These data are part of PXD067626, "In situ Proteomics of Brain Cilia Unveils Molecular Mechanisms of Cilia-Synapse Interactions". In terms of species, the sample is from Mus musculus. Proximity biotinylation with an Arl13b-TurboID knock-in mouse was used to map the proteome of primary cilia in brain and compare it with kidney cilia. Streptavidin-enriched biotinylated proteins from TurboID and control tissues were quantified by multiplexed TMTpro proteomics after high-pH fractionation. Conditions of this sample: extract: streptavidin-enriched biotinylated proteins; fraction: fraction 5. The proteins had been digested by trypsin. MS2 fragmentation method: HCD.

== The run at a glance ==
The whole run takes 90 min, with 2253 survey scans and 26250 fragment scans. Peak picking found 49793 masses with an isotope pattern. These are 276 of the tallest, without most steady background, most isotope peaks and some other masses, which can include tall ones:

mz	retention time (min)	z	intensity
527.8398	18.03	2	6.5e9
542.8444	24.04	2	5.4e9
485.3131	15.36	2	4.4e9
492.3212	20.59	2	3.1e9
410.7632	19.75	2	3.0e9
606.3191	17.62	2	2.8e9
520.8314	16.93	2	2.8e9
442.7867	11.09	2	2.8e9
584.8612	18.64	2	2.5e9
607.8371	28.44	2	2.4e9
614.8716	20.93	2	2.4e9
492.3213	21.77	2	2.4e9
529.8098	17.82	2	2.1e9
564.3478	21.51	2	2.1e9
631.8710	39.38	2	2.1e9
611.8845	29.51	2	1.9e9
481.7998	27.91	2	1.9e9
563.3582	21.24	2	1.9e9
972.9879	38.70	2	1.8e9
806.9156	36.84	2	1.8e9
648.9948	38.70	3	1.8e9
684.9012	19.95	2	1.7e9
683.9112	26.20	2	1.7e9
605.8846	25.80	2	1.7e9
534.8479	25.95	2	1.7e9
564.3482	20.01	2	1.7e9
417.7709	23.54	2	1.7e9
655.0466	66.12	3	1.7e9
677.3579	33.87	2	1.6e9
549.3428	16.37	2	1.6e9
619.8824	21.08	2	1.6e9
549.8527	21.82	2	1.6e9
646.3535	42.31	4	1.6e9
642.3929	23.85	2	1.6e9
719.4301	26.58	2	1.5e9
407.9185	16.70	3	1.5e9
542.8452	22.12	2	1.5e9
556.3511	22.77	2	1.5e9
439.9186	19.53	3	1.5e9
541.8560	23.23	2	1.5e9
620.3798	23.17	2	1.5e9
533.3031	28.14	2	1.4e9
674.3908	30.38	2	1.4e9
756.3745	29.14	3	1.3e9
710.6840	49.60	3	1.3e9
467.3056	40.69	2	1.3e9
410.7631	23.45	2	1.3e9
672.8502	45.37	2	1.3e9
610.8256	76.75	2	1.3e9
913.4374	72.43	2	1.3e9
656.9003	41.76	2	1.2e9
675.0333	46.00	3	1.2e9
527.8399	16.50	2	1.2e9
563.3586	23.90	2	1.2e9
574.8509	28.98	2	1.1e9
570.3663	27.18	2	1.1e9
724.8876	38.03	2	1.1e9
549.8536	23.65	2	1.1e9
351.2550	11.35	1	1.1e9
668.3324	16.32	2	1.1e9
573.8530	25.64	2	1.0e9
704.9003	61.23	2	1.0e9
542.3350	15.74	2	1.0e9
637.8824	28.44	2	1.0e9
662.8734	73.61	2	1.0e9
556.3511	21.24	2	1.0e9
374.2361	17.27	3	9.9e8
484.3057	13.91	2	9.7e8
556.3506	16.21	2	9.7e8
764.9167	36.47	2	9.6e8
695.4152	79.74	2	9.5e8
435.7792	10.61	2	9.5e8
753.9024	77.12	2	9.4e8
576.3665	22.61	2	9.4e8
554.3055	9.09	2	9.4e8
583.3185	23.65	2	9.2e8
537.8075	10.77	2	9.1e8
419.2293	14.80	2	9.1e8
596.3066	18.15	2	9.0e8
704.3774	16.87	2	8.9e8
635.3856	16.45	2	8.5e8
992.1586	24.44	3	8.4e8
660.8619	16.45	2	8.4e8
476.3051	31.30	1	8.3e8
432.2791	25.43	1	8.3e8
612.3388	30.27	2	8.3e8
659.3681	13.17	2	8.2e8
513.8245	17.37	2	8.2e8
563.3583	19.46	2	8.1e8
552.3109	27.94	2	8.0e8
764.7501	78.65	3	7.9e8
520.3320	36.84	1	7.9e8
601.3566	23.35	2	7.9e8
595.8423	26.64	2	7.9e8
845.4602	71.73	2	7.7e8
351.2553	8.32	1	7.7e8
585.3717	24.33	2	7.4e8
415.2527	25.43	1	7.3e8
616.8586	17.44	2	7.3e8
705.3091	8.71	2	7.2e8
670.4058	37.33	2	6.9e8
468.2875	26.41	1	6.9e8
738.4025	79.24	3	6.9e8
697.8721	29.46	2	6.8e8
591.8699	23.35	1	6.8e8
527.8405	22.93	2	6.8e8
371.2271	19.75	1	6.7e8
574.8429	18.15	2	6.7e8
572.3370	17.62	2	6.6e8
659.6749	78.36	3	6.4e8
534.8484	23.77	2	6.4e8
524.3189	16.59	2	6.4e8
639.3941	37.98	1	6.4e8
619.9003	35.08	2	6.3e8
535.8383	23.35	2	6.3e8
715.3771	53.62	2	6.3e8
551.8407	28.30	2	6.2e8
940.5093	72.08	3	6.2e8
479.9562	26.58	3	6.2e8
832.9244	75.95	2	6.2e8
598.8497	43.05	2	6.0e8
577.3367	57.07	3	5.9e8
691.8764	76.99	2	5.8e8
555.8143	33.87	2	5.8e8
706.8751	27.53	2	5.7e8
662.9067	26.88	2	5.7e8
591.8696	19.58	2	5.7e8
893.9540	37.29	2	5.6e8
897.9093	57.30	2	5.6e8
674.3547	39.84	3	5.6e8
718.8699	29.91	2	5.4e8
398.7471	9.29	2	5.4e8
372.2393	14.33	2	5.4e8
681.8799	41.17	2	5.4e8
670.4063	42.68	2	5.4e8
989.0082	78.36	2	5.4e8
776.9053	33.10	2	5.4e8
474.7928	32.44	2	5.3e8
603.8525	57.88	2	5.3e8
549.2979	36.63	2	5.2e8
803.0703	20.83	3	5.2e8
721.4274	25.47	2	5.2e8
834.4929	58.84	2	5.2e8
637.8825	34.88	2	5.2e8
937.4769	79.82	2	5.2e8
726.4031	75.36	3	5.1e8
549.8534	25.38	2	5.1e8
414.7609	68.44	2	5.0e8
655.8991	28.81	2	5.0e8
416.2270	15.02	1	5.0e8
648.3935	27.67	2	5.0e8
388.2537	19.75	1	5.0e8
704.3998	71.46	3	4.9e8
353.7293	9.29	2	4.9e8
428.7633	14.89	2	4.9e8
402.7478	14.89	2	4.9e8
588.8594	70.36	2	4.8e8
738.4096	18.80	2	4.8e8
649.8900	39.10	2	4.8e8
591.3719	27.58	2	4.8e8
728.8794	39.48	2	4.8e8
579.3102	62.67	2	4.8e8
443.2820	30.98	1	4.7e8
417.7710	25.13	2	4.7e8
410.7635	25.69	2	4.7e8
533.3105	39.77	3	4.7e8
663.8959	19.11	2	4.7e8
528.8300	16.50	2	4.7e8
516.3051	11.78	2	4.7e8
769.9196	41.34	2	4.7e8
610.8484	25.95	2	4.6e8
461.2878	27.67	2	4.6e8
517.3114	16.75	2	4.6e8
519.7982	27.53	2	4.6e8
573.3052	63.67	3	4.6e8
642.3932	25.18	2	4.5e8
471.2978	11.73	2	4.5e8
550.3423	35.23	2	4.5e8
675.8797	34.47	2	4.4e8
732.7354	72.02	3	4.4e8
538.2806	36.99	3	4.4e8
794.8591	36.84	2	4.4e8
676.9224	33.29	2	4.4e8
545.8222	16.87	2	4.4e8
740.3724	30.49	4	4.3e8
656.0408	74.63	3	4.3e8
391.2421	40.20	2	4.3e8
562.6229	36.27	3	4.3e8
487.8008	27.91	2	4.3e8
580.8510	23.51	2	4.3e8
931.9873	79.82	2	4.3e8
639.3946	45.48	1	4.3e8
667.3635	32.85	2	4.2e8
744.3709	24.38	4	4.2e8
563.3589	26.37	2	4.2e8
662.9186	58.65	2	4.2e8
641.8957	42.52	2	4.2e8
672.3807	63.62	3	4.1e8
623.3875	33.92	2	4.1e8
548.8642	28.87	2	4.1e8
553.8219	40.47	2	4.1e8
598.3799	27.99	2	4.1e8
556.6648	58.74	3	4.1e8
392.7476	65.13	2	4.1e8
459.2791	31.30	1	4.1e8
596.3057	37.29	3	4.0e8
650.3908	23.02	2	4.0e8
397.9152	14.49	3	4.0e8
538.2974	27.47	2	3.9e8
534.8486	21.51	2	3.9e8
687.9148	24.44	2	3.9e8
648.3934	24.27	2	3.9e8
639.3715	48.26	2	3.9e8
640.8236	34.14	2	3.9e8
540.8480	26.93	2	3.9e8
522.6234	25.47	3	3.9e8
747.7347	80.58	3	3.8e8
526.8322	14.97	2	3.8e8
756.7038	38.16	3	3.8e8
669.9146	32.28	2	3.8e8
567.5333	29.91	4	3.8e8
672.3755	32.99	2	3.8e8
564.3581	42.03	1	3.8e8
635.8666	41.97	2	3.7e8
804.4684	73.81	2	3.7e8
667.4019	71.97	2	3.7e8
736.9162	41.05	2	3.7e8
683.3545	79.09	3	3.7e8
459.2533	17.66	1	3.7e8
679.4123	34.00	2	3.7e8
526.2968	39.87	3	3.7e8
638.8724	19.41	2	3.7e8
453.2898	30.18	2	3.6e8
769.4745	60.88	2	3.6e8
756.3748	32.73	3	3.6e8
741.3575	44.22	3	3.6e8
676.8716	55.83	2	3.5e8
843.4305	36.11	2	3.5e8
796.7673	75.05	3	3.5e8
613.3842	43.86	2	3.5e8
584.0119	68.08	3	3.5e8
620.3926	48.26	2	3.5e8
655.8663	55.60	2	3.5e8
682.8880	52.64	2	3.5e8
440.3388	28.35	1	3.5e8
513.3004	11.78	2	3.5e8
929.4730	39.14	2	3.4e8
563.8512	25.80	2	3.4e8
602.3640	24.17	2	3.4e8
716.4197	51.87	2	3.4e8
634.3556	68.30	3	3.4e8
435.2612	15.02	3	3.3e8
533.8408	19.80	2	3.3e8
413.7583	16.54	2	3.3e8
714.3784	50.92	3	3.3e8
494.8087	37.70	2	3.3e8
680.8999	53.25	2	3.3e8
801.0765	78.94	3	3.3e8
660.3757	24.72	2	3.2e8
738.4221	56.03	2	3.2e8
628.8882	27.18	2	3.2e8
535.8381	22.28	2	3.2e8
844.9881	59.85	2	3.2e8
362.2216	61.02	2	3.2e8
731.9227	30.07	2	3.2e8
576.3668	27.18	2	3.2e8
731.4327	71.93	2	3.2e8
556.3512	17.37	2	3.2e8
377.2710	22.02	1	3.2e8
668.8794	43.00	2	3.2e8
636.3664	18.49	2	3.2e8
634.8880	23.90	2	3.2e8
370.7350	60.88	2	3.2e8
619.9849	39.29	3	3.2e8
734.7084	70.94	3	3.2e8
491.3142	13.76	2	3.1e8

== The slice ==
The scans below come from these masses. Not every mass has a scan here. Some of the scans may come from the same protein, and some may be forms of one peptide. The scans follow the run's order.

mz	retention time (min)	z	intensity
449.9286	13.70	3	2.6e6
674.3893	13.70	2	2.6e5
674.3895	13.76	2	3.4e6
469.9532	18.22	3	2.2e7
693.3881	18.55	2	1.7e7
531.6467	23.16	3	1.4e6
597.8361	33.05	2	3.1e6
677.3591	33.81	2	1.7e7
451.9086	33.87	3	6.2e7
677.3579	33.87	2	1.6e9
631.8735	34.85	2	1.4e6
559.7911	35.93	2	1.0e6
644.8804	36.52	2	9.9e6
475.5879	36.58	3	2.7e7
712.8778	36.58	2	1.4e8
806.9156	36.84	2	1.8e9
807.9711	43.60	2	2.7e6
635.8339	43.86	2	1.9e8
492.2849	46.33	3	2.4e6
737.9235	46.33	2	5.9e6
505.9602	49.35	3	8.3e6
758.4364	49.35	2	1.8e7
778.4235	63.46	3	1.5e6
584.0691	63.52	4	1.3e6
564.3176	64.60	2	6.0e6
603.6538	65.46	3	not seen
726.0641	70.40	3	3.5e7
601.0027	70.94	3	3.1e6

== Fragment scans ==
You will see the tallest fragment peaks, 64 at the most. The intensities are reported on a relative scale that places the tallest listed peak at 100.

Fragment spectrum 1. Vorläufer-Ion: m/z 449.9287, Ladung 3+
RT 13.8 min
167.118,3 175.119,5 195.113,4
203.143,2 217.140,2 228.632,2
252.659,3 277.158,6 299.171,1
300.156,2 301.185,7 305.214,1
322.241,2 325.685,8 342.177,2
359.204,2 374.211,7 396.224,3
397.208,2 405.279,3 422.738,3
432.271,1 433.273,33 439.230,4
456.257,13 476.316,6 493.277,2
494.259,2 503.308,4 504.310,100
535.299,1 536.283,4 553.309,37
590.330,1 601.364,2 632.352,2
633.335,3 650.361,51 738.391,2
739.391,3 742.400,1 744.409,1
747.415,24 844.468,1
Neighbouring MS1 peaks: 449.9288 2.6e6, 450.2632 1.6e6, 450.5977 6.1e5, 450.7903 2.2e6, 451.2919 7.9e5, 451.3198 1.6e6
Matched peaks:
175.119: y1 +R
359.204: y3 +PS
456.257: y4 +P
228.632: y4(2+)
553.309: y5 +P
277.158: y5(2+)
650.361: y6 +P
325.685: y6(2+)
747.415: y7 +P
374.211: y7(2+)
844.468: y8 +P
422.738: y8(2+)
433.273: b1 +[TMTpro]-Q
504.310: b2 +A
601.364: b3 +P
342.177: y3-17
439.230: y4-17
535.299: y5-18
536.283: y5-17
632.352: y6-18
633.335: y6-17
405.279: a1
476.316: a2
167.118: internal PP-28
195.113: internal PP
305.214: whole tag
Likeliest peptide: [TMTpro]-QAPPPPPPSR
Confidence: 99%
Source protein: Actin nucleation-promoting factor WASL (Wasl, Q91YD9)

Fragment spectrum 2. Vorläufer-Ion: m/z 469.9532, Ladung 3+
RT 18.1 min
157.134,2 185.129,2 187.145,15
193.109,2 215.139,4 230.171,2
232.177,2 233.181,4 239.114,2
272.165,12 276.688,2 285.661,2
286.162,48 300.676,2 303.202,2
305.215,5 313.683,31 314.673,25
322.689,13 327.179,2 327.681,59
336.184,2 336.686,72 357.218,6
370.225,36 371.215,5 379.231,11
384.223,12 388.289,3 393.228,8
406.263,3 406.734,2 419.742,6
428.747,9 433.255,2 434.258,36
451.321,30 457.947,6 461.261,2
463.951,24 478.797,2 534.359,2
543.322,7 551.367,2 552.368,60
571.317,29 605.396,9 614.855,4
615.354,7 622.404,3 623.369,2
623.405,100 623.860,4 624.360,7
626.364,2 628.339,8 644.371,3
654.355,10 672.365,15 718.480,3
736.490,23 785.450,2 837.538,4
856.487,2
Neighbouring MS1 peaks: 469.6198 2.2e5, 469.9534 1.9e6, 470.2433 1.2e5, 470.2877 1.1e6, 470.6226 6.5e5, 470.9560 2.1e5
Matched peaks:
451.321: y1 +K[TMTpro]
552.368: y2 +T
276.688: y2(2+)
623.405: y3 +A
736.490: y4 +I
837.538: y5 +T
434.258: b1 +[TMTpro]-E
571.317: b2 +H
286.162: b2(2+)
672.365: b3 +T
336.686: b3(2+)
785.450: b4 +I
393.228: b4(2+)
856.487: b5 +A
428.747: b5(2+)
534.359: y2-18
605.396: y3-18
303.202: y3-18(2+)
718.480: y4-18
478.797: y6-18(2+)
654.355: b3-18
327.681: b3-18(2+)
384.223: b4-18(2+)
419.742: b5-18(2+)
406.263: a1
543.322: a2
644.371: a3
463.951: precursor-18(3+)
157.134: internal IA-28
185.129: internal IA
187.145: internal TI-28
215.139: internal TI
239.114: internal HT
305.215: whole tag
Likeliest peptide: [TMTpro]-EHTIATK[TMTpro]
Confidence: 99%
Source protein: Brefeldin A-inhibited guanine nucleotide-exchange protein 2 (Arfgef2, A2A5R2)

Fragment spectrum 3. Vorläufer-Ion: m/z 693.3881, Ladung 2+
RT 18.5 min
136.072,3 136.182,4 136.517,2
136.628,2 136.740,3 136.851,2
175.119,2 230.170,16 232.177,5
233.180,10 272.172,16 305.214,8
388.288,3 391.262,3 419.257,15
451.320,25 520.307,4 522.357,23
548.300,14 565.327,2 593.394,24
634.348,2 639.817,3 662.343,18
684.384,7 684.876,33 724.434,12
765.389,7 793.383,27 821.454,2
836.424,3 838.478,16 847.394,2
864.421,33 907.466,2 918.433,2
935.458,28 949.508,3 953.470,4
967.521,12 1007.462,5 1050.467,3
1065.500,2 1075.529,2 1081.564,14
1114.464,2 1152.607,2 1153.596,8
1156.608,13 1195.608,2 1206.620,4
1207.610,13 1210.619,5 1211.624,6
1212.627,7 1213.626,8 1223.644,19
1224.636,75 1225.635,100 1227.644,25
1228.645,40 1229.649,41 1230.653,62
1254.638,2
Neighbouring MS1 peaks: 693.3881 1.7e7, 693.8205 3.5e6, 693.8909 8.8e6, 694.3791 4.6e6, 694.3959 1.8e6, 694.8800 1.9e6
Matched peaks:
451.320: y1 +K[TMTpro]
522.357: y2 +A
593.394: y3 +A
724.434: y4 +M
838.478: y5 +N
967.521: y6 +E
419.257: b1 +[TMTpro]-N
548.300: b2 +E
662.343: b3 +N
793.383: b4 +M
864.421: b5 +A
935.458: b6 +A
821.454: y5-17
949.508: y6-18
847.394: b5-17
918.433: b6-17
391.262: a1
520.307: a2
634.348: a3
765.389: a4
836.424: a5
907.466: a6
684.384: precursor-18(2+)
684.876: precursor-17(2+)
305.214: whole tag
Likeliest peptide: [TMTpro]-NENMAAK[TMTpro]
Confidence: 99%
Source protein: Guanine nucleotide-binding protein subunit beta-5 (Gnb5, P62881)

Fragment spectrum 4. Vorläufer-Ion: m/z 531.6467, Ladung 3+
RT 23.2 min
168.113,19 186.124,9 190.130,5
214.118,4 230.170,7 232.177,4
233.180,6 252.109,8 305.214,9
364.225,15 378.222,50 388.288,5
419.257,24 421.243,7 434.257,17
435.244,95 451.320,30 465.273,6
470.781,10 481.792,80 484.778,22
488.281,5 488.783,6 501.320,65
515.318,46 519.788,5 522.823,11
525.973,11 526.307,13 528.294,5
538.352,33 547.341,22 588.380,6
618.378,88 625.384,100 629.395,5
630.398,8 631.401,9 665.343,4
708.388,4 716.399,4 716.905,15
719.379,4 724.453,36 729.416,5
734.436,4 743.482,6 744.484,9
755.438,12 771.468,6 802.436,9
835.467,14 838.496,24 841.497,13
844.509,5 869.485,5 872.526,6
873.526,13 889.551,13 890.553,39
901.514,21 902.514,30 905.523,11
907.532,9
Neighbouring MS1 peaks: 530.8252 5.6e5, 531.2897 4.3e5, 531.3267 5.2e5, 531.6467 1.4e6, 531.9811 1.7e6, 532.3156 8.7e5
Matched peaks:
451.320: y1 +K[TMTpro]
538.352: y2 +S
625.384: y3 +S
724.453: y4 +V
838.496: y5 +N
488.281: y6(2+) +H
434.257: b1 +[TMTpro]-E
547.341: b2 +I
618.378: b3 +A
755.438: b4 +H
378.222: b4(2+)
869.485: b5 +N
435.244: b5(2+)
484.778: b6(2+) +V
528.294: b7(2+) +S
525.973: precursor-17(3+)
186.124: internal NV-28
214.118: internal NV
252.109: internal HN
305.214: whole tag
488.783: y6(2+) iso1
526.307: precursor-17(3+) iso1
Likeliest peptide: [TMTpro]-EIAHNVSSK[TMTpro]
Confidence: 99%
Source protein: Large ribosomal subunit protein eL32 (Rpl32, P62911) (or a close relative)

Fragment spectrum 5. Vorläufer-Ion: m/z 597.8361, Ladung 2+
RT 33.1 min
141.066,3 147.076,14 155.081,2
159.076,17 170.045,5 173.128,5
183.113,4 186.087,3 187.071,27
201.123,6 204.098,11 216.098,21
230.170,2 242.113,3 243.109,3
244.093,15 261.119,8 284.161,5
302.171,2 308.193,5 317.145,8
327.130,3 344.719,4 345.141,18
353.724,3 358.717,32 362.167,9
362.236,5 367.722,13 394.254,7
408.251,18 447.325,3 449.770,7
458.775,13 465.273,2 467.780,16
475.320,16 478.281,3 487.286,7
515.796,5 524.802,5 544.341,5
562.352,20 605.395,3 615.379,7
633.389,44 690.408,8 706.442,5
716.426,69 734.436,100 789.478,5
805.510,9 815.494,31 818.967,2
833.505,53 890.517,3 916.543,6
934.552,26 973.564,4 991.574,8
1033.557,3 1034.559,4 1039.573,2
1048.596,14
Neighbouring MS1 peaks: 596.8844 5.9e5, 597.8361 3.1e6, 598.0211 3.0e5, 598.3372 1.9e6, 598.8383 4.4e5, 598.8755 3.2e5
Matched peaks:
147.076: y1 +Q
204.098: y2 +G
261.119: y3 +G
362.167: y4 +T
362.236: b1 +[TMTpro]-G
475.320: b2 +L
562.352: b3 +S
633.389: b4 +A
734.436: b5 +T
833.505: b6 +V
934.552: b7 +T
991.574: b8 +G
1048.596: b9 +G
186.087: y2-18
187.071: y2-17
243.109: y3-18
244.093: y3-17
345.141: y4-17
544.341: b3-18
615.379: b4-18
716.426: b5-18
815.494: b6-18
916.543: b7-18
973.564: b8-18
447.325: a2
605.395: a4
706.442: a5
805.510: a6
141.066: internal SA-18
159.076: internal SA
173.128: internal LS-28
183.113: internal LS-18
201.123: internal LS
216.098: internal TGG
284.161: internal TVT-18
302.171: internal TVT
Likeliest peptide: [TMTpro]-GLSATVTGGQ
Confidence: 99%
Source protein: Myelin proteolipid protein (Plp1, P60202)

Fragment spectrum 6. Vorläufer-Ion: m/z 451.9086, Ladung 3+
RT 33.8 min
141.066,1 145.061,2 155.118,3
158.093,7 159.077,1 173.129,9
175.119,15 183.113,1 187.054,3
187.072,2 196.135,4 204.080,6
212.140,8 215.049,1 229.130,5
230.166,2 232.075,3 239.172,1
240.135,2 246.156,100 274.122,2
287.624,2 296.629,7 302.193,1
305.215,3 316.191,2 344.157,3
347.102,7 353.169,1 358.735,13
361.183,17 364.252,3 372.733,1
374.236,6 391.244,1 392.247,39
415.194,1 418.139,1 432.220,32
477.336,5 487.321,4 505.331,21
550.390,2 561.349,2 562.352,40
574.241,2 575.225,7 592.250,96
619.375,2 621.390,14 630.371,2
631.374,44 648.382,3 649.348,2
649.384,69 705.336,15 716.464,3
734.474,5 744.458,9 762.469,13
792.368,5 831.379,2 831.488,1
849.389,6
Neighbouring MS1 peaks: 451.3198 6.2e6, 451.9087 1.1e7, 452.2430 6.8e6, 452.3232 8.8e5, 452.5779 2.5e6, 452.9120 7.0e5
Matched peaks:
175.119: y1 +R
246.156: y2 +A
361.183: y3 +D
432.220: y4 +A
592.250: y5 +C[Carbamidomethyl]
296.629: y5(2+)
705.336: y6 +L
353.169: y6(2+)
792.368: y7 +S
849.389: y8 +G
392.247: b1 +[TMTpro]-S
505.331: b2 +I
562.352: b3 +G
649.384: b4 +S
762.469: b5 +L
158.093: y1-17
229.130: y2-17
344.157: y3-17
415.194: y4-17
574.241: y5-18
575.225: y5-17
287.624: y5-18(2+)
831.379: y8-18
487.321: b2-18
631.374: b4-18
744.458: b5-18
364.252: a1
477.336: a2
621.390: a4
734.474: a5
145.061: internal GS
159.077: internal AD-28
187.072: internal AD
204.080: internal C[Carbamidomethyl]A-28
232.075: internal C[Carbamidomethyl]A
274.122: internal LC[Carbamidomethyl]
347.102: internal C[Carbamidomethyl]AD
418.139: internal C[Carbamidomethyl]ADA
305.215: whole tag
Likeliest peptide: [TMTpro]-SIGSLC[Carbamidomethyl]ADAR
Confidence: 99%
Source protein: Myelin proteolipid protein (Plp1, P60202)

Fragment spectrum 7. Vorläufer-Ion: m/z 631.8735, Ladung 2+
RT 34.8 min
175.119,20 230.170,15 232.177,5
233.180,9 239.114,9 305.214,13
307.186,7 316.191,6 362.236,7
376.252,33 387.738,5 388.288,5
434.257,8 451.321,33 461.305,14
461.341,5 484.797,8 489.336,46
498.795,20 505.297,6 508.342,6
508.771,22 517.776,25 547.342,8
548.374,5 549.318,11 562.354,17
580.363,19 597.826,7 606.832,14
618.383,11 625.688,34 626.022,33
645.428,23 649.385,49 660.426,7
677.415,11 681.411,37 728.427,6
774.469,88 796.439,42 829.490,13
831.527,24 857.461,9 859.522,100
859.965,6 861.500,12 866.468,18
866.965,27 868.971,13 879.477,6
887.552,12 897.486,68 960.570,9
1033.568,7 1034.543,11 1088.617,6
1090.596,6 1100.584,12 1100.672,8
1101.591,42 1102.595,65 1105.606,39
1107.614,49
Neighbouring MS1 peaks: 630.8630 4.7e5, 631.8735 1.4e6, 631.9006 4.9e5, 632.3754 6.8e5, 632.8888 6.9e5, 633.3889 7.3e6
Matched peaks:
175.119: y1 +R
829.490: y7
434.257: b1 +[TMTpro]-E
547.342: b2 +I
660.426: b3 +L
861.500: b5 +SN
960.570: b6 +V
305.214: whole tag
Likeliest peptide: [TMTpro]-EILSNVQR
Confidence: 85%
Source protein: Centriolar satellite-associated tubulin polyglutamylase complex regulator 1 (Cstpp1, Q8BHR8)

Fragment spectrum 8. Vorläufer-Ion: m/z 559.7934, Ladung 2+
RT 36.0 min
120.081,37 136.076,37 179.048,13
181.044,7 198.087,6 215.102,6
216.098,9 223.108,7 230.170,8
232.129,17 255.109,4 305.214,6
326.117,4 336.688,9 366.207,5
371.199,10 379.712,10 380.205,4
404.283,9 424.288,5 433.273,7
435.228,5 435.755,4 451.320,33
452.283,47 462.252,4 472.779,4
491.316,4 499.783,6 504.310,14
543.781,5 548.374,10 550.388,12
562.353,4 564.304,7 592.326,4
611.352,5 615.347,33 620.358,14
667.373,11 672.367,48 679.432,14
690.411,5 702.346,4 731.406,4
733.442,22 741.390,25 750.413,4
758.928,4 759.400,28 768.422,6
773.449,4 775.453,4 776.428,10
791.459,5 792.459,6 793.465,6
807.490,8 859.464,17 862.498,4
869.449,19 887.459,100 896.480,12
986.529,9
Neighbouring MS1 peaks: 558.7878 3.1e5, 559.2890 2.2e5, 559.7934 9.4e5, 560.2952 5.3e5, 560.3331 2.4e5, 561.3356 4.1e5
Matched peaks:
232.129: y2 +VN
452.283: b1 +[TMTpro]-F
615.347: b2 +Y
672.367: b3 +G
759.400: b4 +S
887.459: b5 +Q
986.529: b6 +V
215.102: y2-17
741.390: b4-18
869.449: b5-18
424.288: a1
731.406: a4
859.464: a5
198.087: internal SQ-18
216.098: internal SQ
120.081: immonium F
136.076: immonium Y
305.214: whole tag
Likeliest peptide: [TMTpro]-FYGSQVN
Confidence: 98%
Source protein: Actin nucleation-promoting factor WASL (Wasl, Q91YD9)

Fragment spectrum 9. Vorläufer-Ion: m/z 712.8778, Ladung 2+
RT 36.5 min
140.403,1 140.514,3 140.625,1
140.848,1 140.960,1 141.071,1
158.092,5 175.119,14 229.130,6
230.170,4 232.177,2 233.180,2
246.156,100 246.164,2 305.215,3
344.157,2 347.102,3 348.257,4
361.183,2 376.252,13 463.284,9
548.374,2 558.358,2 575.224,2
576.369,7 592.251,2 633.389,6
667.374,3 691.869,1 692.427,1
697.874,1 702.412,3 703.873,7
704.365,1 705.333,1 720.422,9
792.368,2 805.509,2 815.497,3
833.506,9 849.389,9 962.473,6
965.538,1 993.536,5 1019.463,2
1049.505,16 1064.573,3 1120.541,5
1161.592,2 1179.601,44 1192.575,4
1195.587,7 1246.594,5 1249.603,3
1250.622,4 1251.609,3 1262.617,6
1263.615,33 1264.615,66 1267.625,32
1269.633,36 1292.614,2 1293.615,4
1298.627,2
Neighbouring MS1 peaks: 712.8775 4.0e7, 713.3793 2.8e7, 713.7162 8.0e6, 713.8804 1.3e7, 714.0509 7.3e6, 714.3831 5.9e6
Against scan 6, this peptide measures about 71.04 Da heavier. Shared peaks include scan 6's y1, y2, y3, y5, y6, y7 and y8. Shifted by that mass: scan 6's b1 to 463.284 (b2 here), b2 to 576.369 (b3 here), b3 to 633.389 (b4 here), b4 to 720.422 (b5 here), b5 to 833.506 (b6 here).
Matched peaks:
175.119: y1 +R
246.156: y2 +A
361.183: y3 +D
592.251: y5 +C[Carbamidomethyl]A
705.333: y6 +L
792.368: y7 +S
849.389: y8 +G
962.473: y9 +I
1049.505: y10 +S
376.252: b1 +[TMTpro]-A
463.284: b2 +S
576.369: b3 +I
633.389: b4 +G
720.422: b5 +S
833.506: b6 +L
993.536: b7 +C[Carbamidomethyl]
1064.573: b8 +A
1179.601: b9 +D
158.092: y1-17
229.130: y2-17
344.157: y3-17
575.224: y5-17
558.358: b3-18
702.412: b5-18
815.497: b6-18
1161.592: b9-18
348.257: a1
548.374: a3
692.427: a5
805.509: a6
965.538: a7
703.873: precursor-18(2+)
704.365: precursor-17(2+)
347.102: internal C[Carbamidomethyl]AD
305.215: whole tag
Likeliest peptide: [TMTpro]-ASIGSLC[Carbamidomethyl]ADAR
Confidence: 99%
Source protein: Myelin proteolipid protein (Plp1, P60202)

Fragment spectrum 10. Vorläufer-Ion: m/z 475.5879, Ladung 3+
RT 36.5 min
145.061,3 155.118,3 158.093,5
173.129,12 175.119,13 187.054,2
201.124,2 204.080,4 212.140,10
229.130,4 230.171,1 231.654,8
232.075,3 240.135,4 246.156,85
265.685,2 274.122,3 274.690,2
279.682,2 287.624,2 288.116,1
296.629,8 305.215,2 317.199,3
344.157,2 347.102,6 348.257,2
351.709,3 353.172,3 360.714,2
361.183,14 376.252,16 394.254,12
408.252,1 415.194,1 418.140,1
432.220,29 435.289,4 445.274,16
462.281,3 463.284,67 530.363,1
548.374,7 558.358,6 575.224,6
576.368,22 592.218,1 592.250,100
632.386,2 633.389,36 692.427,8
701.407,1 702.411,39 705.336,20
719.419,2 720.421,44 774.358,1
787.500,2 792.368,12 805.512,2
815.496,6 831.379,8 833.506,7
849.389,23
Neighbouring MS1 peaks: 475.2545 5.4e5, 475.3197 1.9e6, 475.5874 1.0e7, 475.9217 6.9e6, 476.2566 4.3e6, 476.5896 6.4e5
The same neutral mass as scan 9, at another charge and at about the same time. The peaks in common include that scan's b6, y1, y2, y3, y5, y6, y7 and y8.
Matched peaks:
175.119: y1 +R
246.156: y2 +A
361.183: y3 +D
432.220: y4 +A
592.250: y5 +C[Carbamidomethyl]
296.629: y5(2+)
705.336: y6 +L
353.172: y6(2+)
792.368: y7 +S
849.389: y8 +G
376.252: b1 +[TMTpro]-A
463.284: b2 +S
576.368: b3 +I
633.389: b4 +G
720.421: b5 +S
833.506: b6 +L
158.093: y1-17
229.130: y2-17
344.157: y3-17
415.194: y4-17
575.224: y5-17
287.624: y5-18(2+)
288.116: y5-17(2+)
774.358: y7-18
831.379: y8-18
445.274: b2-18
558.358: b3-18
702.411: b5-18
815.496: b6-18
348.257: a1
435.289: a2
548.374: a3
692.427: a5
805.512: a6
145.061: internal GS
173.129: internal SI-28
201.124: internal SI
204.080: internal C[Carbamidomethyl]A-28
232.075: internal C[Carbamidomethyl]A
274.122: internal LC[Carbamidomethyl]
347.102: internal C[Carbamidomethyl]AD
418.140: internal C[Carbamidomethyl]ADA
305.215: whole tag
Likeliest peptide: [TMTpro]-ASIGSLC[Carbamidomethyl]ADAR
Confidence: 99%
Source protein: Myelin proteolipid protein (Plp1, P60202)

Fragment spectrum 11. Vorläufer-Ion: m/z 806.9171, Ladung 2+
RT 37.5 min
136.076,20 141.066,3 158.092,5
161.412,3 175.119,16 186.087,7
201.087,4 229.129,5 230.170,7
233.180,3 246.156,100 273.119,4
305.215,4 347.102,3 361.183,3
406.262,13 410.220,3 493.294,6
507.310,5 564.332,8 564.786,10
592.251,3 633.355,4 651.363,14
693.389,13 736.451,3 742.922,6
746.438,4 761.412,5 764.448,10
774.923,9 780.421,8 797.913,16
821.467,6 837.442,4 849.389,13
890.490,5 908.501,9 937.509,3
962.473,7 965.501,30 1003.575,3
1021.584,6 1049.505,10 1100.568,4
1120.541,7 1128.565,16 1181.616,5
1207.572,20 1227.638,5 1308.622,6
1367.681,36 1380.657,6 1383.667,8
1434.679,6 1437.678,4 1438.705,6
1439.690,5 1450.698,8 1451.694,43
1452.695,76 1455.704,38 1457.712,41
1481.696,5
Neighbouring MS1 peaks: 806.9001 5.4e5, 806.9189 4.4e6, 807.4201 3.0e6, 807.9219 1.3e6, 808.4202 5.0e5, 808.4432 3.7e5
Compared with scan 10, the neutral mass is about 188.08 Da heavier. Shared peaks include that scan's y1, y2, y3, y5 and y8. Shifted by that mass: scan 10's b1 to 564.332 (b3 here), b2 to 651.363 (b4 here), b3 to 764.448 (b5 here), b4 to 821.467 (b6 here), b5 to 908.501 (b7 here).
Matched peaks:
175.119: y1 +R
246.156: y2 +A
361.183: y3 +D
592.251: y5 +C[Carbamidomethyl]A
849.389: y8 +GSL
962.473: y9 +I
1049.505: y10 +S
1120.541: y11 +A
1207.572: y12 +S
406.262: b1 +[TMTpro]-T
493.294: b2 +S
564.332: b3 +A
651.363: b4 +S
764.448: b5 +I
821.467: b6 +G
908.501: b7 +S
1021.584: b8 +L
1181.616: b9 +C[Carbamidomethyl]
1367.681: b11 +AD
1438.705: b12 +A
158.092: y1-17
229.129: y2-17
633.355: b4-18
746.438: b5-18
890.490: b7-18
1003.575: b8-18
736.451: a5
797.913: precursor-18(2+)
347.102: internal C[Carbamidomethyl]AD
305.215: whole tag
Likeliest peptide: [TMTpro]-TSASIGSLC[Carbamidomethyl]ADAR
Confidence: 99%
Source protein: Myelin proteolipid protein (Plp1, P60202)

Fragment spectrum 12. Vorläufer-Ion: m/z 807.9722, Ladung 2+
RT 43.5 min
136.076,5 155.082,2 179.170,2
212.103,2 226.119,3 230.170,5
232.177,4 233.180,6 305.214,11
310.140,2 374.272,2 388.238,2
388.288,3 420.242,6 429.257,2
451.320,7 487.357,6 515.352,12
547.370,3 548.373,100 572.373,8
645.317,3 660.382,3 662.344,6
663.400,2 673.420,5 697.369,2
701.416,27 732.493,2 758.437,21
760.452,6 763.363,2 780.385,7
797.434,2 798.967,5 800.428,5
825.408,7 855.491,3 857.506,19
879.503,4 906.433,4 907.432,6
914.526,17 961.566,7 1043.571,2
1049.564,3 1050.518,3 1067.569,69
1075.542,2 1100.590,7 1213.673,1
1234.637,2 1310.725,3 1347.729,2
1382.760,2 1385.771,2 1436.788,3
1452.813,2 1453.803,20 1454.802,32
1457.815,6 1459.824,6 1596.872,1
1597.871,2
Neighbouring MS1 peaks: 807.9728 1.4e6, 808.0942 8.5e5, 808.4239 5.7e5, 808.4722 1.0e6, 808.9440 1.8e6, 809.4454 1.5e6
Matched peaks:
451.320: y1 +K[TMTpro]
548.373: y2 +P
663.400: y3 +D
760.452: y4 +P
857.506: y5 +P
429.257: y5(2+)
914.526: y6 +G
1043.571: y7 +E
1100.590: y8 +G
1213.673: y9 +L
515.352: b2 +[TMTpro]-PL
572.373: b3 +G
701.416: b4 +E
758.437: b5 +G
855.491: b6 +P
1067.569: b8 +PD
1049.564: b8-18
374.272: a1
487.357: a2
673.420: a4
798.967: precursor-18(2+)
155.082: internal GP
310.140: internal PPD
305.214: whole tag
Likeliest peptide: [TMTpro]-PLGEGPPDPK[TMTpro]
Confidence: 99%
Source protein: Brefeldin A-inhibited guanine nucleotide-exchange protein 2 (Arfgef2, A2A5R2)

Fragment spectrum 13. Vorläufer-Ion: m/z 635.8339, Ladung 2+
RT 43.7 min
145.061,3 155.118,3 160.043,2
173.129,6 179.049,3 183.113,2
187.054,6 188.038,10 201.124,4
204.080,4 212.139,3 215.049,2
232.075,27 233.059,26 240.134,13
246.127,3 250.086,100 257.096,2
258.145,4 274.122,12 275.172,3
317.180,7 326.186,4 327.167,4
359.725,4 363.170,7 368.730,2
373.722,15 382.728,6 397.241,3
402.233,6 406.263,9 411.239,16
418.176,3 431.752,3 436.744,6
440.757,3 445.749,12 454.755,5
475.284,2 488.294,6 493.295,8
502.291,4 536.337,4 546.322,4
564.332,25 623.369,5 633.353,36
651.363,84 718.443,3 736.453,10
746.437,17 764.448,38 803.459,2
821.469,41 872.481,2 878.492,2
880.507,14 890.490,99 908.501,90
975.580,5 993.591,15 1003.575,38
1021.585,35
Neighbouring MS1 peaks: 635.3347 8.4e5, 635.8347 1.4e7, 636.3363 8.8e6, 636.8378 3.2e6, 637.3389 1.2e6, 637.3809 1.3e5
Compared with scan 11, the neutral mass is about 342.17 Da lighter. Shared peaks include scan 11's b1, b2, b3, b4, b5, b6, b7 and b8. Moved by the same mass: that scan's y5 to 250.086 (y2 here).
Matched peaks:
250.086: y2 +C[Carbamidomethyl]A
363.170: y3 +L
406.263: b1 +[TMTpro]-T
493.295: b2 +S
564.332: b3 +A
651.363: b4 +S
764.448: b5 +I
821.469: b6 +G
908.501: b7 +S
1021.585: b8 +L
232.075: y2-18
475.284: b2-18
546.322: b3-18
633.353: b4-18
746.437: b5-18
803.459: b6-18
890.490: b7-18
1003.575: b8-18
536.337: a3
623.369: a4
736.453: a5
880.507: a7
993.591: a8
145.061: internal GS
173.129: internal SI-28
183.113: internal SI-18
201.124: internal SI
240.134: internal SIG-18
246.127: internal LC[Carbamidomethyl]-28
258.145: internal SIG
274.122: internal LC[Carbamidomethyl]
418.176: internal GSLC[Carbamidomethyl]
Likeliest peptide: [TMTpro]-TSASIGSLC[Carbamidomethyl]A
Confidence: 99%
Source protein: Myelin proteolipid protein (Plp1, P60202)

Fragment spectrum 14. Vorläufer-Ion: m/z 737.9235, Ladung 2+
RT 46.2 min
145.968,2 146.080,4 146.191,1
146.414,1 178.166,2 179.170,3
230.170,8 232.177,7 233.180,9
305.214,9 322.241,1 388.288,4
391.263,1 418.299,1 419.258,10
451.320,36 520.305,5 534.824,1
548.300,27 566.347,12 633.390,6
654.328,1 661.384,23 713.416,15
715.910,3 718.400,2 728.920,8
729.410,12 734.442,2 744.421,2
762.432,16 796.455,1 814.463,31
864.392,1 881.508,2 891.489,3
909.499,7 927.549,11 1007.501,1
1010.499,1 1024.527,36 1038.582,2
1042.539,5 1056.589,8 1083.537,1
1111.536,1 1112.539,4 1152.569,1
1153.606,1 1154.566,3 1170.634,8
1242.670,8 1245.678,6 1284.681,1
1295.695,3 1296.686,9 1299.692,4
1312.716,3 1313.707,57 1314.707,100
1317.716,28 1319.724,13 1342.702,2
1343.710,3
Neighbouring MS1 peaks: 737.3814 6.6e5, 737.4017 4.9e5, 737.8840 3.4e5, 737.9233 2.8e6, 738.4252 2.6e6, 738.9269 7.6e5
Matched peaks:
451.320: y1 +K[TMTpro]
566.347: y2 +D
713.416: y3 +F
814.463: y4 +T
927.549: y5 +I
1056.589: y6 +E
419.258: b1 +[TMTpro]-N
548.300: b2 +E
661.384: b3 +I
762.432: b4 +T
909.499: b5 +F
1024.527: b6 +D
796.455: y4-18
1038.582: y6-18
744.421: b4-18
891.489: b5-18
1007.501: b6-17
391.263: a1
520.305: a2
633.390: a3
734.442: a4
881.508: a5
728.920: precursor-18(2+)
729.410: precursor-17(2+)
305.214: whole tag
Likeliest peptide: [TMTpro]-NEITFDK[TMTpro]
Confidence: 99%
Source protein: G protein-coupled receptor kinase 3 (Grk3, Q3UYH7)

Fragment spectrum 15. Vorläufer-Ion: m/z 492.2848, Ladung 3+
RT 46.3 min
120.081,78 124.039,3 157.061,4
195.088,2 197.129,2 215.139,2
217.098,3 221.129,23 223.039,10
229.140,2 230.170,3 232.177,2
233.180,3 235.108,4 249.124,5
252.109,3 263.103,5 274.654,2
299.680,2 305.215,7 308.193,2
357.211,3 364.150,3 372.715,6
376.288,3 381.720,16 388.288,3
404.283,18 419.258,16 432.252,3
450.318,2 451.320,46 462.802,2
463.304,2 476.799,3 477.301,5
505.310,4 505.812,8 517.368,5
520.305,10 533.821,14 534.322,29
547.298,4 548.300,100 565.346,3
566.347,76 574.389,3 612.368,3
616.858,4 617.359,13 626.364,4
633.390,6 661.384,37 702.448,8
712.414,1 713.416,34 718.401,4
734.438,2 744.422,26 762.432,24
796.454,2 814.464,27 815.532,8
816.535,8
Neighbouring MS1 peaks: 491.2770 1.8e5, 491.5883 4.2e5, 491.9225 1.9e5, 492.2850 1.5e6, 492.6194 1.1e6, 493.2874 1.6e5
The same neutral mass as scan 14, in a different charge state and at about the same time. Recurring here: scan 14's b1, b2, b3, b4, y1, y2, y3 and y4.
Matched peaks:
451.320: y1 +K[TMTpro]
566.347: y2 +D
713.416: y3 +F
357.211: y3(2+)
814.464: y4 +T
419.258: b1 +[TMTpro]-N
548.300: b2 +E
661.384: b3 +I
762.432: b4 +T
796.454: y4-18
744.422: b4-18
520.305: a2
633.390: a3
734.438: a4
197.129: internal IT-18
215.139: internal IT
221.129: internal TF-28
235.108: internal FD-28
249.124: internal TF
263.103: internal FD
364.150: internal TFD
120.081: immonium F
305.215: whole tag
Likeliest peptide: [TMTpro]-NEITFDK[TMTpro]
Confidence: 99%
Source protein: G protein-coupled receptor kinase 3 (Grk3, Q3UYH7)

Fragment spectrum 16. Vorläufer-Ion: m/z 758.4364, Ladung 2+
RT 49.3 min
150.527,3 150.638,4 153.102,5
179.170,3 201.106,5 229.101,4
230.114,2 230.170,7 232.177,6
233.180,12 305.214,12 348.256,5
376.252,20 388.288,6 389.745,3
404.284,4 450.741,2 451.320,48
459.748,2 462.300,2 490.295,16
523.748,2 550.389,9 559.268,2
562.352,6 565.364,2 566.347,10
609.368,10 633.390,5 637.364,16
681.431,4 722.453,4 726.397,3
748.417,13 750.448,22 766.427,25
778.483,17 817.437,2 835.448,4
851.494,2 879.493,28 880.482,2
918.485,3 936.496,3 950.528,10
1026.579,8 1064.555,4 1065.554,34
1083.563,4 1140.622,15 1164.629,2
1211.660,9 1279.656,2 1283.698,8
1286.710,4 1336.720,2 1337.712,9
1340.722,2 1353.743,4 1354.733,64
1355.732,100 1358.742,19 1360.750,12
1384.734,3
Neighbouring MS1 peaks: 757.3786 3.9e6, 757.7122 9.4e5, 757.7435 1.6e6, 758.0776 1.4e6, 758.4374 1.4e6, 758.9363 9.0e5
Matched peaks:
451.320: y1 +K[TMTpro]
566.347: y2 +D
766.427: y4 +EA
1026.579: y6 +FI
1140.622: y7 +N
376.252: b1 +[TMTpro]-A
490.295: b2 +N
637.364: b3 +F
750.448: b4 +I
879.493: b5 +E
950.528: b6 +A
1065.554: b7 +D
748.417: y4-18
348.256: a1
462.300: a2
609.368: a3
722.453: a4
851.494: a5
305.214: whole tag
Likeliest peptide: [TMTpro]-ANFIEADK[TMTpro]
Confidence: 99%
Source protein: Brefeldin A-inhibited guanine nucleotide-exchange protein 2 (Arfgef2, A2A5R2)

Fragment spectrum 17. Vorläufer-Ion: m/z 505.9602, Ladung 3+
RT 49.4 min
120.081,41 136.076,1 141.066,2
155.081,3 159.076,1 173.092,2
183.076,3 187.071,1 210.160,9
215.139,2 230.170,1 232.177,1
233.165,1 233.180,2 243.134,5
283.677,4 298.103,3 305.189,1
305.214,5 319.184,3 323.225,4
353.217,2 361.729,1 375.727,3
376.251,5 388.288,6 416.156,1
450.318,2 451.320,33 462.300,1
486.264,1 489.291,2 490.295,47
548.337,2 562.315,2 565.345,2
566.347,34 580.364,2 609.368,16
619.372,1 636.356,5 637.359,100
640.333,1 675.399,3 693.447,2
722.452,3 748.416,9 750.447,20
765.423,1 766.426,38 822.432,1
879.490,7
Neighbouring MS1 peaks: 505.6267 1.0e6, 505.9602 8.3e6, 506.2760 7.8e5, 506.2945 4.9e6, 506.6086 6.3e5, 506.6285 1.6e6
The same neutral mass as scan 16, in a different charge state and at about the same time. Recurring here: scan 16's b1, b2, b3, b4, b5, y1, y2 and y4.
Matched peaks:
451.320: y1 +K[TMTpro]
566.347: y2 +D
283.677: y2(2+)
766.426: y4 +EA
376.251: b1 +[TMTpro]-A
490.295: b2 +N
637.359: b3 +F
750.447: b4 +I
879.490: b5 +E
548.337: y2-18
619.372: y3-18
748.416: y4-18
462.300: a2
609.368: a3
722.452: a4
159.076: internal AD-28
187.071: internal AD
215.139: internal IE-28
243.134: internal IE
120.081: immonium F
305.214: whole tag
Likeliest peptide: [TMTpro]-ANFIEADK[TMTpro]
Confidence: 99%
Source protein: Brefeldin A-inhibited guanine nucleotide-exchange protein 2 (Arfgef2, A2A5R2)

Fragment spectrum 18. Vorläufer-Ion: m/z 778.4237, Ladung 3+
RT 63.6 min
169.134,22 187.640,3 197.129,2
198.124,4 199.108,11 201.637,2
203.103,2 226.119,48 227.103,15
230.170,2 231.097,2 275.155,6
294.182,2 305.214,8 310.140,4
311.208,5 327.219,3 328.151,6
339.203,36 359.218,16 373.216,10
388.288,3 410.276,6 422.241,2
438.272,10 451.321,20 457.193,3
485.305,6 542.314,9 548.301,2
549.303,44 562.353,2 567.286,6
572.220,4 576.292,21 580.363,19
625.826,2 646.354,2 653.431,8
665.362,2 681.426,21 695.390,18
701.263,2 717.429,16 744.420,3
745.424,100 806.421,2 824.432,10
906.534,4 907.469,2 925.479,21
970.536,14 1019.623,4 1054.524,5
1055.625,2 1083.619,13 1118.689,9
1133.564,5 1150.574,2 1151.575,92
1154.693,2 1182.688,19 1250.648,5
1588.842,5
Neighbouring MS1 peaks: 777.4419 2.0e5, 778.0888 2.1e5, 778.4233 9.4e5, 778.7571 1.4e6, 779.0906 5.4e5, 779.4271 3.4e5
Matched peaks:
451.321: y1 +K[TMTpro]
580.363: y2 +E
695.390: y3 +D
824.432: y4 +E
925.479: y5 +T
1054.524: y6 +E
1151.575: y7 +P
576.292: y7(2+)
1250.648: y8 +V
625.826: y8(2+)
1588.842: y11 +PQL
549.303: b2 +[TMTpro]-PM[Oxidation]
646.354: b3 +P
745.424: b4 +V
970.536: b6 +PQ
1083.619: b7 +L
1182.688: b8 +V
562.353: y2-18
806.421: y4-18
907.469: y5-18
1133.564: y7-18
567.286: y7-18(2+)
485.305: b2-64
681.426: b4-64
906.534: b6-64
1019.623: b7-64
1118.689: b8-64
717.429: a4
1055.625: a7
1154.693: a8
169.134: internal PV-28
197.129: internal PV
198.124: internal PQ-28
199.108: internal PE-28
203.103: internal ET-28
226.119: internal PQ
227.103: internal PE
231.097: internal ET
294.182: internal PVP
310.140: internal PET-18
328.151: internal PET
339.203: internal PQL
422.241: internal PVPQ
438.272: internal VPQL
457.193: internal PETE
572.220: internal PETED
701.263: internal PETEDE
305.214: whole tag
Likeliest peptide: [TMTpro]-PM[Oxidation]PVPQLVPETEDEK[TMTpro]
Confidence: 95%
Source protein: Cytosolic acyl coenzyme A thioester hydrolase (Acot7, Q91V12)

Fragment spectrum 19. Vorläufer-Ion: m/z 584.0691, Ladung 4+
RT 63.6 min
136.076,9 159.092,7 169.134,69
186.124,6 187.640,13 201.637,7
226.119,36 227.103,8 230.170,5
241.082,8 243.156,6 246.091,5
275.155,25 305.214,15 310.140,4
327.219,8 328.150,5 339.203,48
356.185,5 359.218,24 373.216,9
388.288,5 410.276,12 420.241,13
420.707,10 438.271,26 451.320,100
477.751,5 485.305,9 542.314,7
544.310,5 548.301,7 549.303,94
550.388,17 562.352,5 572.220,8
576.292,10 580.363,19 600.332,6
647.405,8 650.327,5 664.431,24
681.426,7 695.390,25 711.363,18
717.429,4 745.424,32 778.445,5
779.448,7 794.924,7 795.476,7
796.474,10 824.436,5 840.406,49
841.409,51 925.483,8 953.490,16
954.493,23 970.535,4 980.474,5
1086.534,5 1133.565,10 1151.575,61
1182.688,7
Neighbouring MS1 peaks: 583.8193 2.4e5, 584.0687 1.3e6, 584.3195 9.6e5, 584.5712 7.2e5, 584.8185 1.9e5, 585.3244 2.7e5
The same neutral mass as scan 18, in a different charge state and at about the same time. Recurring here: that scan's b8, y1, y2, y3, y4, y5, y7 and y7(2+).
Matched peaks:
451.320: y1 +K[TMTpro]
580.363: y2 +E
695.390: y3 +D
824.436: y4 +E
925.483: y5 +T
1151.575: y7 +PE
576.292: y7(2+)
794.924: y11(2+)
549.303: b2 +[TMTpro]-PM[Oxidation]
745.424: b4 +PV
970.535: b6 +PQ
1182.688: b8 +LV
562.352: y2-18
1133.565: y7-18
485.305: b2-64
681.426: b4-64
717.429: a4
310.140: internal PET-18
328.150: internal PET
339.203: internal PQL
438.271: internal VPQL
572.220: internal PETED
305.214: whole tag
Likeliest peptide: [TMTpro]-PM[Oxidation]PVPQLVPETEDEK[TMTpro]
Confidence: 98%
Source protein: Cytosolic acyl coenzyme A thioester hydrolase (Acot7, Q91V12)

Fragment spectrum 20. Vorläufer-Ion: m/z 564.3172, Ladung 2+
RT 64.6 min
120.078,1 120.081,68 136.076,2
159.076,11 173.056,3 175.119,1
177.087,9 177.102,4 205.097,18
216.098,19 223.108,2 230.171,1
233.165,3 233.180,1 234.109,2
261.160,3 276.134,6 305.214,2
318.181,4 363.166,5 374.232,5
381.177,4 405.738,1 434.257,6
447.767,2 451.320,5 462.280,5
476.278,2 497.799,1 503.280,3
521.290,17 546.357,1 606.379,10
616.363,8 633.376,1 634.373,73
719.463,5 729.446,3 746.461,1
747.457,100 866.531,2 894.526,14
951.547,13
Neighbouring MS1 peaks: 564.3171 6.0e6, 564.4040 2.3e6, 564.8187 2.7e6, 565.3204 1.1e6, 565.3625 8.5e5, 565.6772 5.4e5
Matched peaks:
177.087: y2 +AS
234.109: y3 +G
381.177: y4 +F
434.257: b1 +[TMTpro]-E
521.290: b2 +S
634.373: b3 +I
747.457: b4 +I
894.526: b5 +F
951.547: b6 +G
159.076: y2-18
216.098: y3-18
363.166: y4-18
503.280: b2-18
616.363: b3-18
729.446: b4-18
606.379: a3
719.463: a4
866.531: a5
177.102: internal FG-28
205.097: internal FG
233.165: internal IF-28
261.160: internal IF
276.134: internal FGA
318.181: internal IFG
120.081: immonium F
305.214: whole tag
Likeliest peptide: [TMTpro]-ESIIFGAS
Confidence: 99%
Source protein: Guanine nucleotide-binding protein subunit beta-5 (Gnb5, P62881)

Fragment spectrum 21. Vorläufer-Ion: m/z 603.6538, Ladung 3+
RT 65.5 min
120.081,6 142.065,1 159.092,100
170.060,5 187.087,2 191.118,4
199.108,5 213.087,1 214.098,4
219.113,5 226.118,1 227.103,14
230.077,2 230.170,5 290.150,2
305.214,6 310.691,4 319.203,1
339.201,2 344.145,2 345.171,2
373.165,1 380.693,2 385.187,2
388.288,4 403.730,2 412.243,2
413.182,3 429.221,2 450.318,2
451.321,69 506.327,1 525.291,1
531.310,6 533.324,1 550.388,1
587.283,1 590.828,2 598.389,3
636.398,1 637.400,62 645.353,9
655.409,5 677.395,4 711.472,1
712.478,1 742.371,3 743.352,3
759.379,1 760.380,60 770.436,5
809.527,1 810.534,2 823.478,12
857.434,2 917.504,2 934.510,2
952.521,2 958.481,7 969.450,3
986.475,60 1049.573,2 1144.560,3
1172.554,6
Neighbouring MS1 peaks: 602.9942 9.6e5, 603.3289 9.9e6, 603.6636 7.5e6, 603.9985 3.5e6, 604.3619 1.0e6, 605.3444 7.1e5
Matched peaks:
451.321: y1 +K[TMTpro]
637.400: y2 +W
319.203: y2(2+)
823.478: y3 +W
412.243: y3(2+)
952.521: y4 +E
1049.573: y5 +P
525.291: y5(2+)
531.310: b2 +[TMTpro]-PE
645.353: b3 +N
760.380: b4 +D
857.434: b5 +P
986.475: b6 +E
1172.554: b7 +W
310.691: y2-17(2+)
403.730: y3-17(2+)
934.510: y4-18
742.371: b4-18
743.352: b4-17
969.450: b6-17
958.481: a6
1144.560: a7
199.108: internal PE-28
213.087: internal DP
227.103: internal PE
230.077: internal ND
345.171: internal WW-28
373.165: internal WW
413.182: internal PEW
159.092: immonium W
305.214: whole tag
Likeliest peptide: [TMTpro]-PENDPEWWK[TMTpro]
Confidence: 99%
Source protein: Cytoplasmic protein NCK2 (Nck2, O55033) (or a close relative)

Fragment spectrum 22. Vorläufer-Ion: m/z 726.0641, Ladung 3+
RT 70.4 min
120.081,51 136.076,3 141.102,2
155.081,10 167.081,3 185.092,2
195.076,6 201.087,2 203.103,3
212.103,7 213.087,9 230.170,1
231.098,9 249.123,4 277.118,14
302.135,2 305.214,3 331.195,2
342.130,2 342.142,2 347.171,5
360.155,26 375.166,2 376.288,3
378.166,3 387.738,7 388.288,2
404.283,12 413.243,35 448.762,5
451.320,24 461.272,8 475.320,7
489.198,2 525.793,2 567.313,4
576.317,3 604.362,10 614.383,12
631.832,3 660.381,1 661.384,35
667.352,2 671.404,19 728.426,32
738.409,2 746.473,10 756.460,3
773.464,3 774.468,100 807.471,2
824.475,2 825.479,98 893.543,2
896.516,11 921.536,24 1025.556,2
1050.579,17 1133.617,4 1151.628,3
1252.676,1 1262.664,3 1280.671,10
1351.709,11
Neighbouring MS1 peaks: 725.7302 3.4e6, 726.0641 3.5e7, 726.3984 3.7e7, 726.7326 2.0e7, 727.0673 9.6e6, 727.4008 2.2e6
Matched peaks:
451.320: y1 +K[TMTpro]
614.383: y2 +Y
671.404: y3 +G
728.426: y4 +G
825.479: y5 +P
413.243: y5(2+)
896.516: y6 +A
448.762: y6(2+)
1025.556: y7 +E
404.283: b1 +[TMTpro]-V
475.320: b2 +A
604.362: b3 +E
661.384: b4 +G
774.468: b5 +I
921.536: b6 +F
1050.579: b7 +E
1151.628: b8 +T
1280.671: b9 +E
1351.709: b10 +A
756.460: b5-18
1133.617: b8-18
1262.664: b9-18
376.288: a1
746.473: a5
893.543: a6
1252.676: a9
155.081: internal PG
201.087: internal AE
203.103: internal ET-28
212.103: internal PGG
213.087: internal ET-18
231.098: internal ET
249.123: internal FE-28
277.118: internal FE
302.135: internal TEA
360.155: internal FET-18
375.166: internal PGGY
378.166: internal FET
120.081: immonium F
136.076: immonium Y
305.214: whole tag
Likeliest peptide: [TMTpro]-VAEGIFETEAPGGYK[TMTpro]
Confidence: 99%
Source protein: Glyoxalase domain-containing protein 4 (Glod4, Q9CPV4)

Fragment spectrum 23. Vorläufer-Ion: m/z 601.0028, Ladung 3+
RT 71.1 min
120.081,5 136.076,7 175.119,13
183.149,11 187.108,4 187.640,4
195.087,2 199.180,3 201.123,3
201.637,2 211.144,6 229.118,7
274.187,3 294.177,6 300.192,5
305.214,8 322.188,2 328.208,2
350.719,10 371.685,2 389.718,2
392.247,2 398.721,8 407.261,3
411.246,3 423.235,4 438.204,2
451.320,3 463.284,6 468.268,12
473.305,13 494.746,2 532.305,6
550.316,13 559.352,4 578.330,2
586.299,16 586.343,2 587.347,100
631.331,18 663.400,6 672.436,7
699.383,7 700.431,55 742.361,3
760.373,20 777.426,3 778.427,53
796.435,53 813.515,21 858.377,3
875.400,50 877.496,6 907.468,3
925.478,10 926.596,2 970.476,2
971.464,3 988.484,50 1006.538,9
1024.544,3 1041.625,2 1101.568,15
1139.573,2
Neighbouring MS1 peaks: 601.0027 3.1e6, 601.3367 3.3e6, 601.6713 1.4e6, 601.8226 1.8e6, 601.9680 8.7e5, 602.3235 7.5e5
Matched peaks:
175.119: y1 +R
274.187: y2 +V
411.246: y3 +H
468.268: y4 +G
631.331: y5 +Y
760.373: y6 +E
875.400: y7 +D
438.204: y7(2+)
988.484: y8 +L
494.746: y8(2+)
1101.568: y9 +L
473.305: b2 +[TMTpro]-PA
587.347: b3 +N
700.431: b4 +I
813.515: b5 +L
926.596: b6 +L
1041.625: b7 +D
742.361: y6-18
371.685: y6-18(2+)
858.377: y7-17
970.476: y8-18
971.464: y8-17
559.352: a3
672.436: a4
195.087: internal GH
201.123: internal LD-28
229.118: internal LD
136.076: immonium Y
305.214: whole tag
Likeliest peptide: [TMTpro]-PANILLDEYGHVR
Confidence: 99%
Source protein: G protein-coupled receptor kinase 3 (Grk3, Q3UYH7)

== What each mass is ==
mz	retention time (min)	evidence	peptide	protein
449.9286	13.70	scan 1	[TMTpro]-QAPPPPPPSR	Wasl
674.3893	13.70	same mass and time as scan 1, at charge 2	[TMTpro]-QAPPPPPPSR	Wasl
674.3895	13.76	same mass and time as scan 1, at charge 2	[TMTpro]-QAPPPPPPSR	Wasl
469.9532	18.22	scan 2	[TMTpro]-EHTIATK[TMTpro]	Arfgef2
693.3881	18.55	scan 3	[TMTpro]-NENMAAK[TMTpro]	Gnb5
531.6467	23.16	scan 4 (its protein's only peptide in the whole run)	[TMTpro]-EIAHNVSSK[TMTpro]	Rpl32 (or a close relative) (rests on one peptide)
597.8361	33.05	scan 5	[TMTpro]-GLSATVTGGQ	Plp1
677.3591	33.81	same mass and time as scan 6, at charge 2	[TMTpro]-SIGSLC[Carbamidomethyl]ADAR	Plp1
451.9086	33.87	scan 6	[TMTpro]-SIGSLC[Carbamidomethyl]ADAR	Plp1
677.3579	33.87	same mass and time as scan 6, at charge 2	[TMTpro]-SIGSLC[Carbamidomethyl]ADAR	Plp1
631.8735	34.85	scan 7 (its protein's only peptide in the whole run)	[TMTpro]-EILSNVQR	Cstpp1 (rests on one peptide)
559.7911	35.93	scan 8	[TMTpro]-FYGSQVN	Wasl
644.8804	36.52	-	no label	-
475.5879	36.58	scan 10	[TMTpro]-ASIGSLC[Carbamidomethyl]ADAR	Plp1
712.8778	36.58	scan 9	[TMTpro]-ASIGSLC[Carbamidomethyl]ADAR	Plp1
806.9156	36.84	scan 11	[TMTpro]-TSASIGSLC[Carbamidomethyl]ADAR	Plp1
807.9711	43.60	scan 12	[TMTpro]-PLGEGPPDPK[TMTpro]	Arfgef2
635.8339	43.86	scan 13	[TMTpro]-TSASIGSLC[Carbamidomethyl]A	Plp1
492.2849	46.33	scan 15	[TMTpro]-NEITFDK[TMTpro]	Grk3
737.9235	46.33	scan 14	[TMTpro]-NEITFDK[TMTpro]	Grk3
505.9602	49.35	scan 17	[TMTpro]-ANFIEADK[TMTpro]	Arfgef2
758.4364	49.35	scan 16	[TMTpro]-ANFIEADK[TMTpro]	Arfgef2
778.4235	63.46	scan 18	[TMTpro]-PM[Oxidation]PVPQLVPETEDEK[TMTpro]	Acot7
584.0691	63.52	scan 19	[TMTpro]-PM[Oxidation]PVPQLVPETEDEK[TMTpro]	Acot7
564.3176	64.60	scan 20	[TMTpro]-ESIIFGAS	Gnb5
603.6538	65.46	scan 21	[TMTpro]-PENDPEWWK[TMTpro]	Nck2 (or a close relative)
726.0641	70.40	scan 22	[TMTpro]-VAEGIFETEAPGGYK[TMTpro]	Glod4
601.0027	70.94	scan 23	[TMTpro]-PANILLDEYGHVR	Grk3

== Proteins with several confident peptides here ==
- Scans 1 and 8: 2 peptides of Actin nucleation-promoting factor WASL (Wasl, Q91YD9). These scans cover residues 171-177 and 272-281 of its 501 residues.
- Scans 2, 12, 16 and 17: 3 peptides of Brefeldin A-inhibited guanine nucleotide-exchange protein 2 (Arfgef2, A2A5R2). These scans cover residues 60-67, 395-404 and 841-847 of its 1792 residues.
- Scans 3 and 20: 2 peptides of Guanine nucleotide-binding protein subunit beta-5 (Gnb5, P62881). These scans cover residues 181-187 and 322-329 of its 395 residues.
- Scans 5, 6, 9, 10, 11 and 13: 5 peptides of Myelin proteolipid protein (Plp1, P60202). These scans cover residues 112-121 and 193-205 of its 277 residues.
- Scans 14, 15 and 23: 2 peptides of G protein-coupled receptor kinase 3 (Grk3, Q3UYH7). These scans cover residues 51-57 and 320-332 of its 688 residues.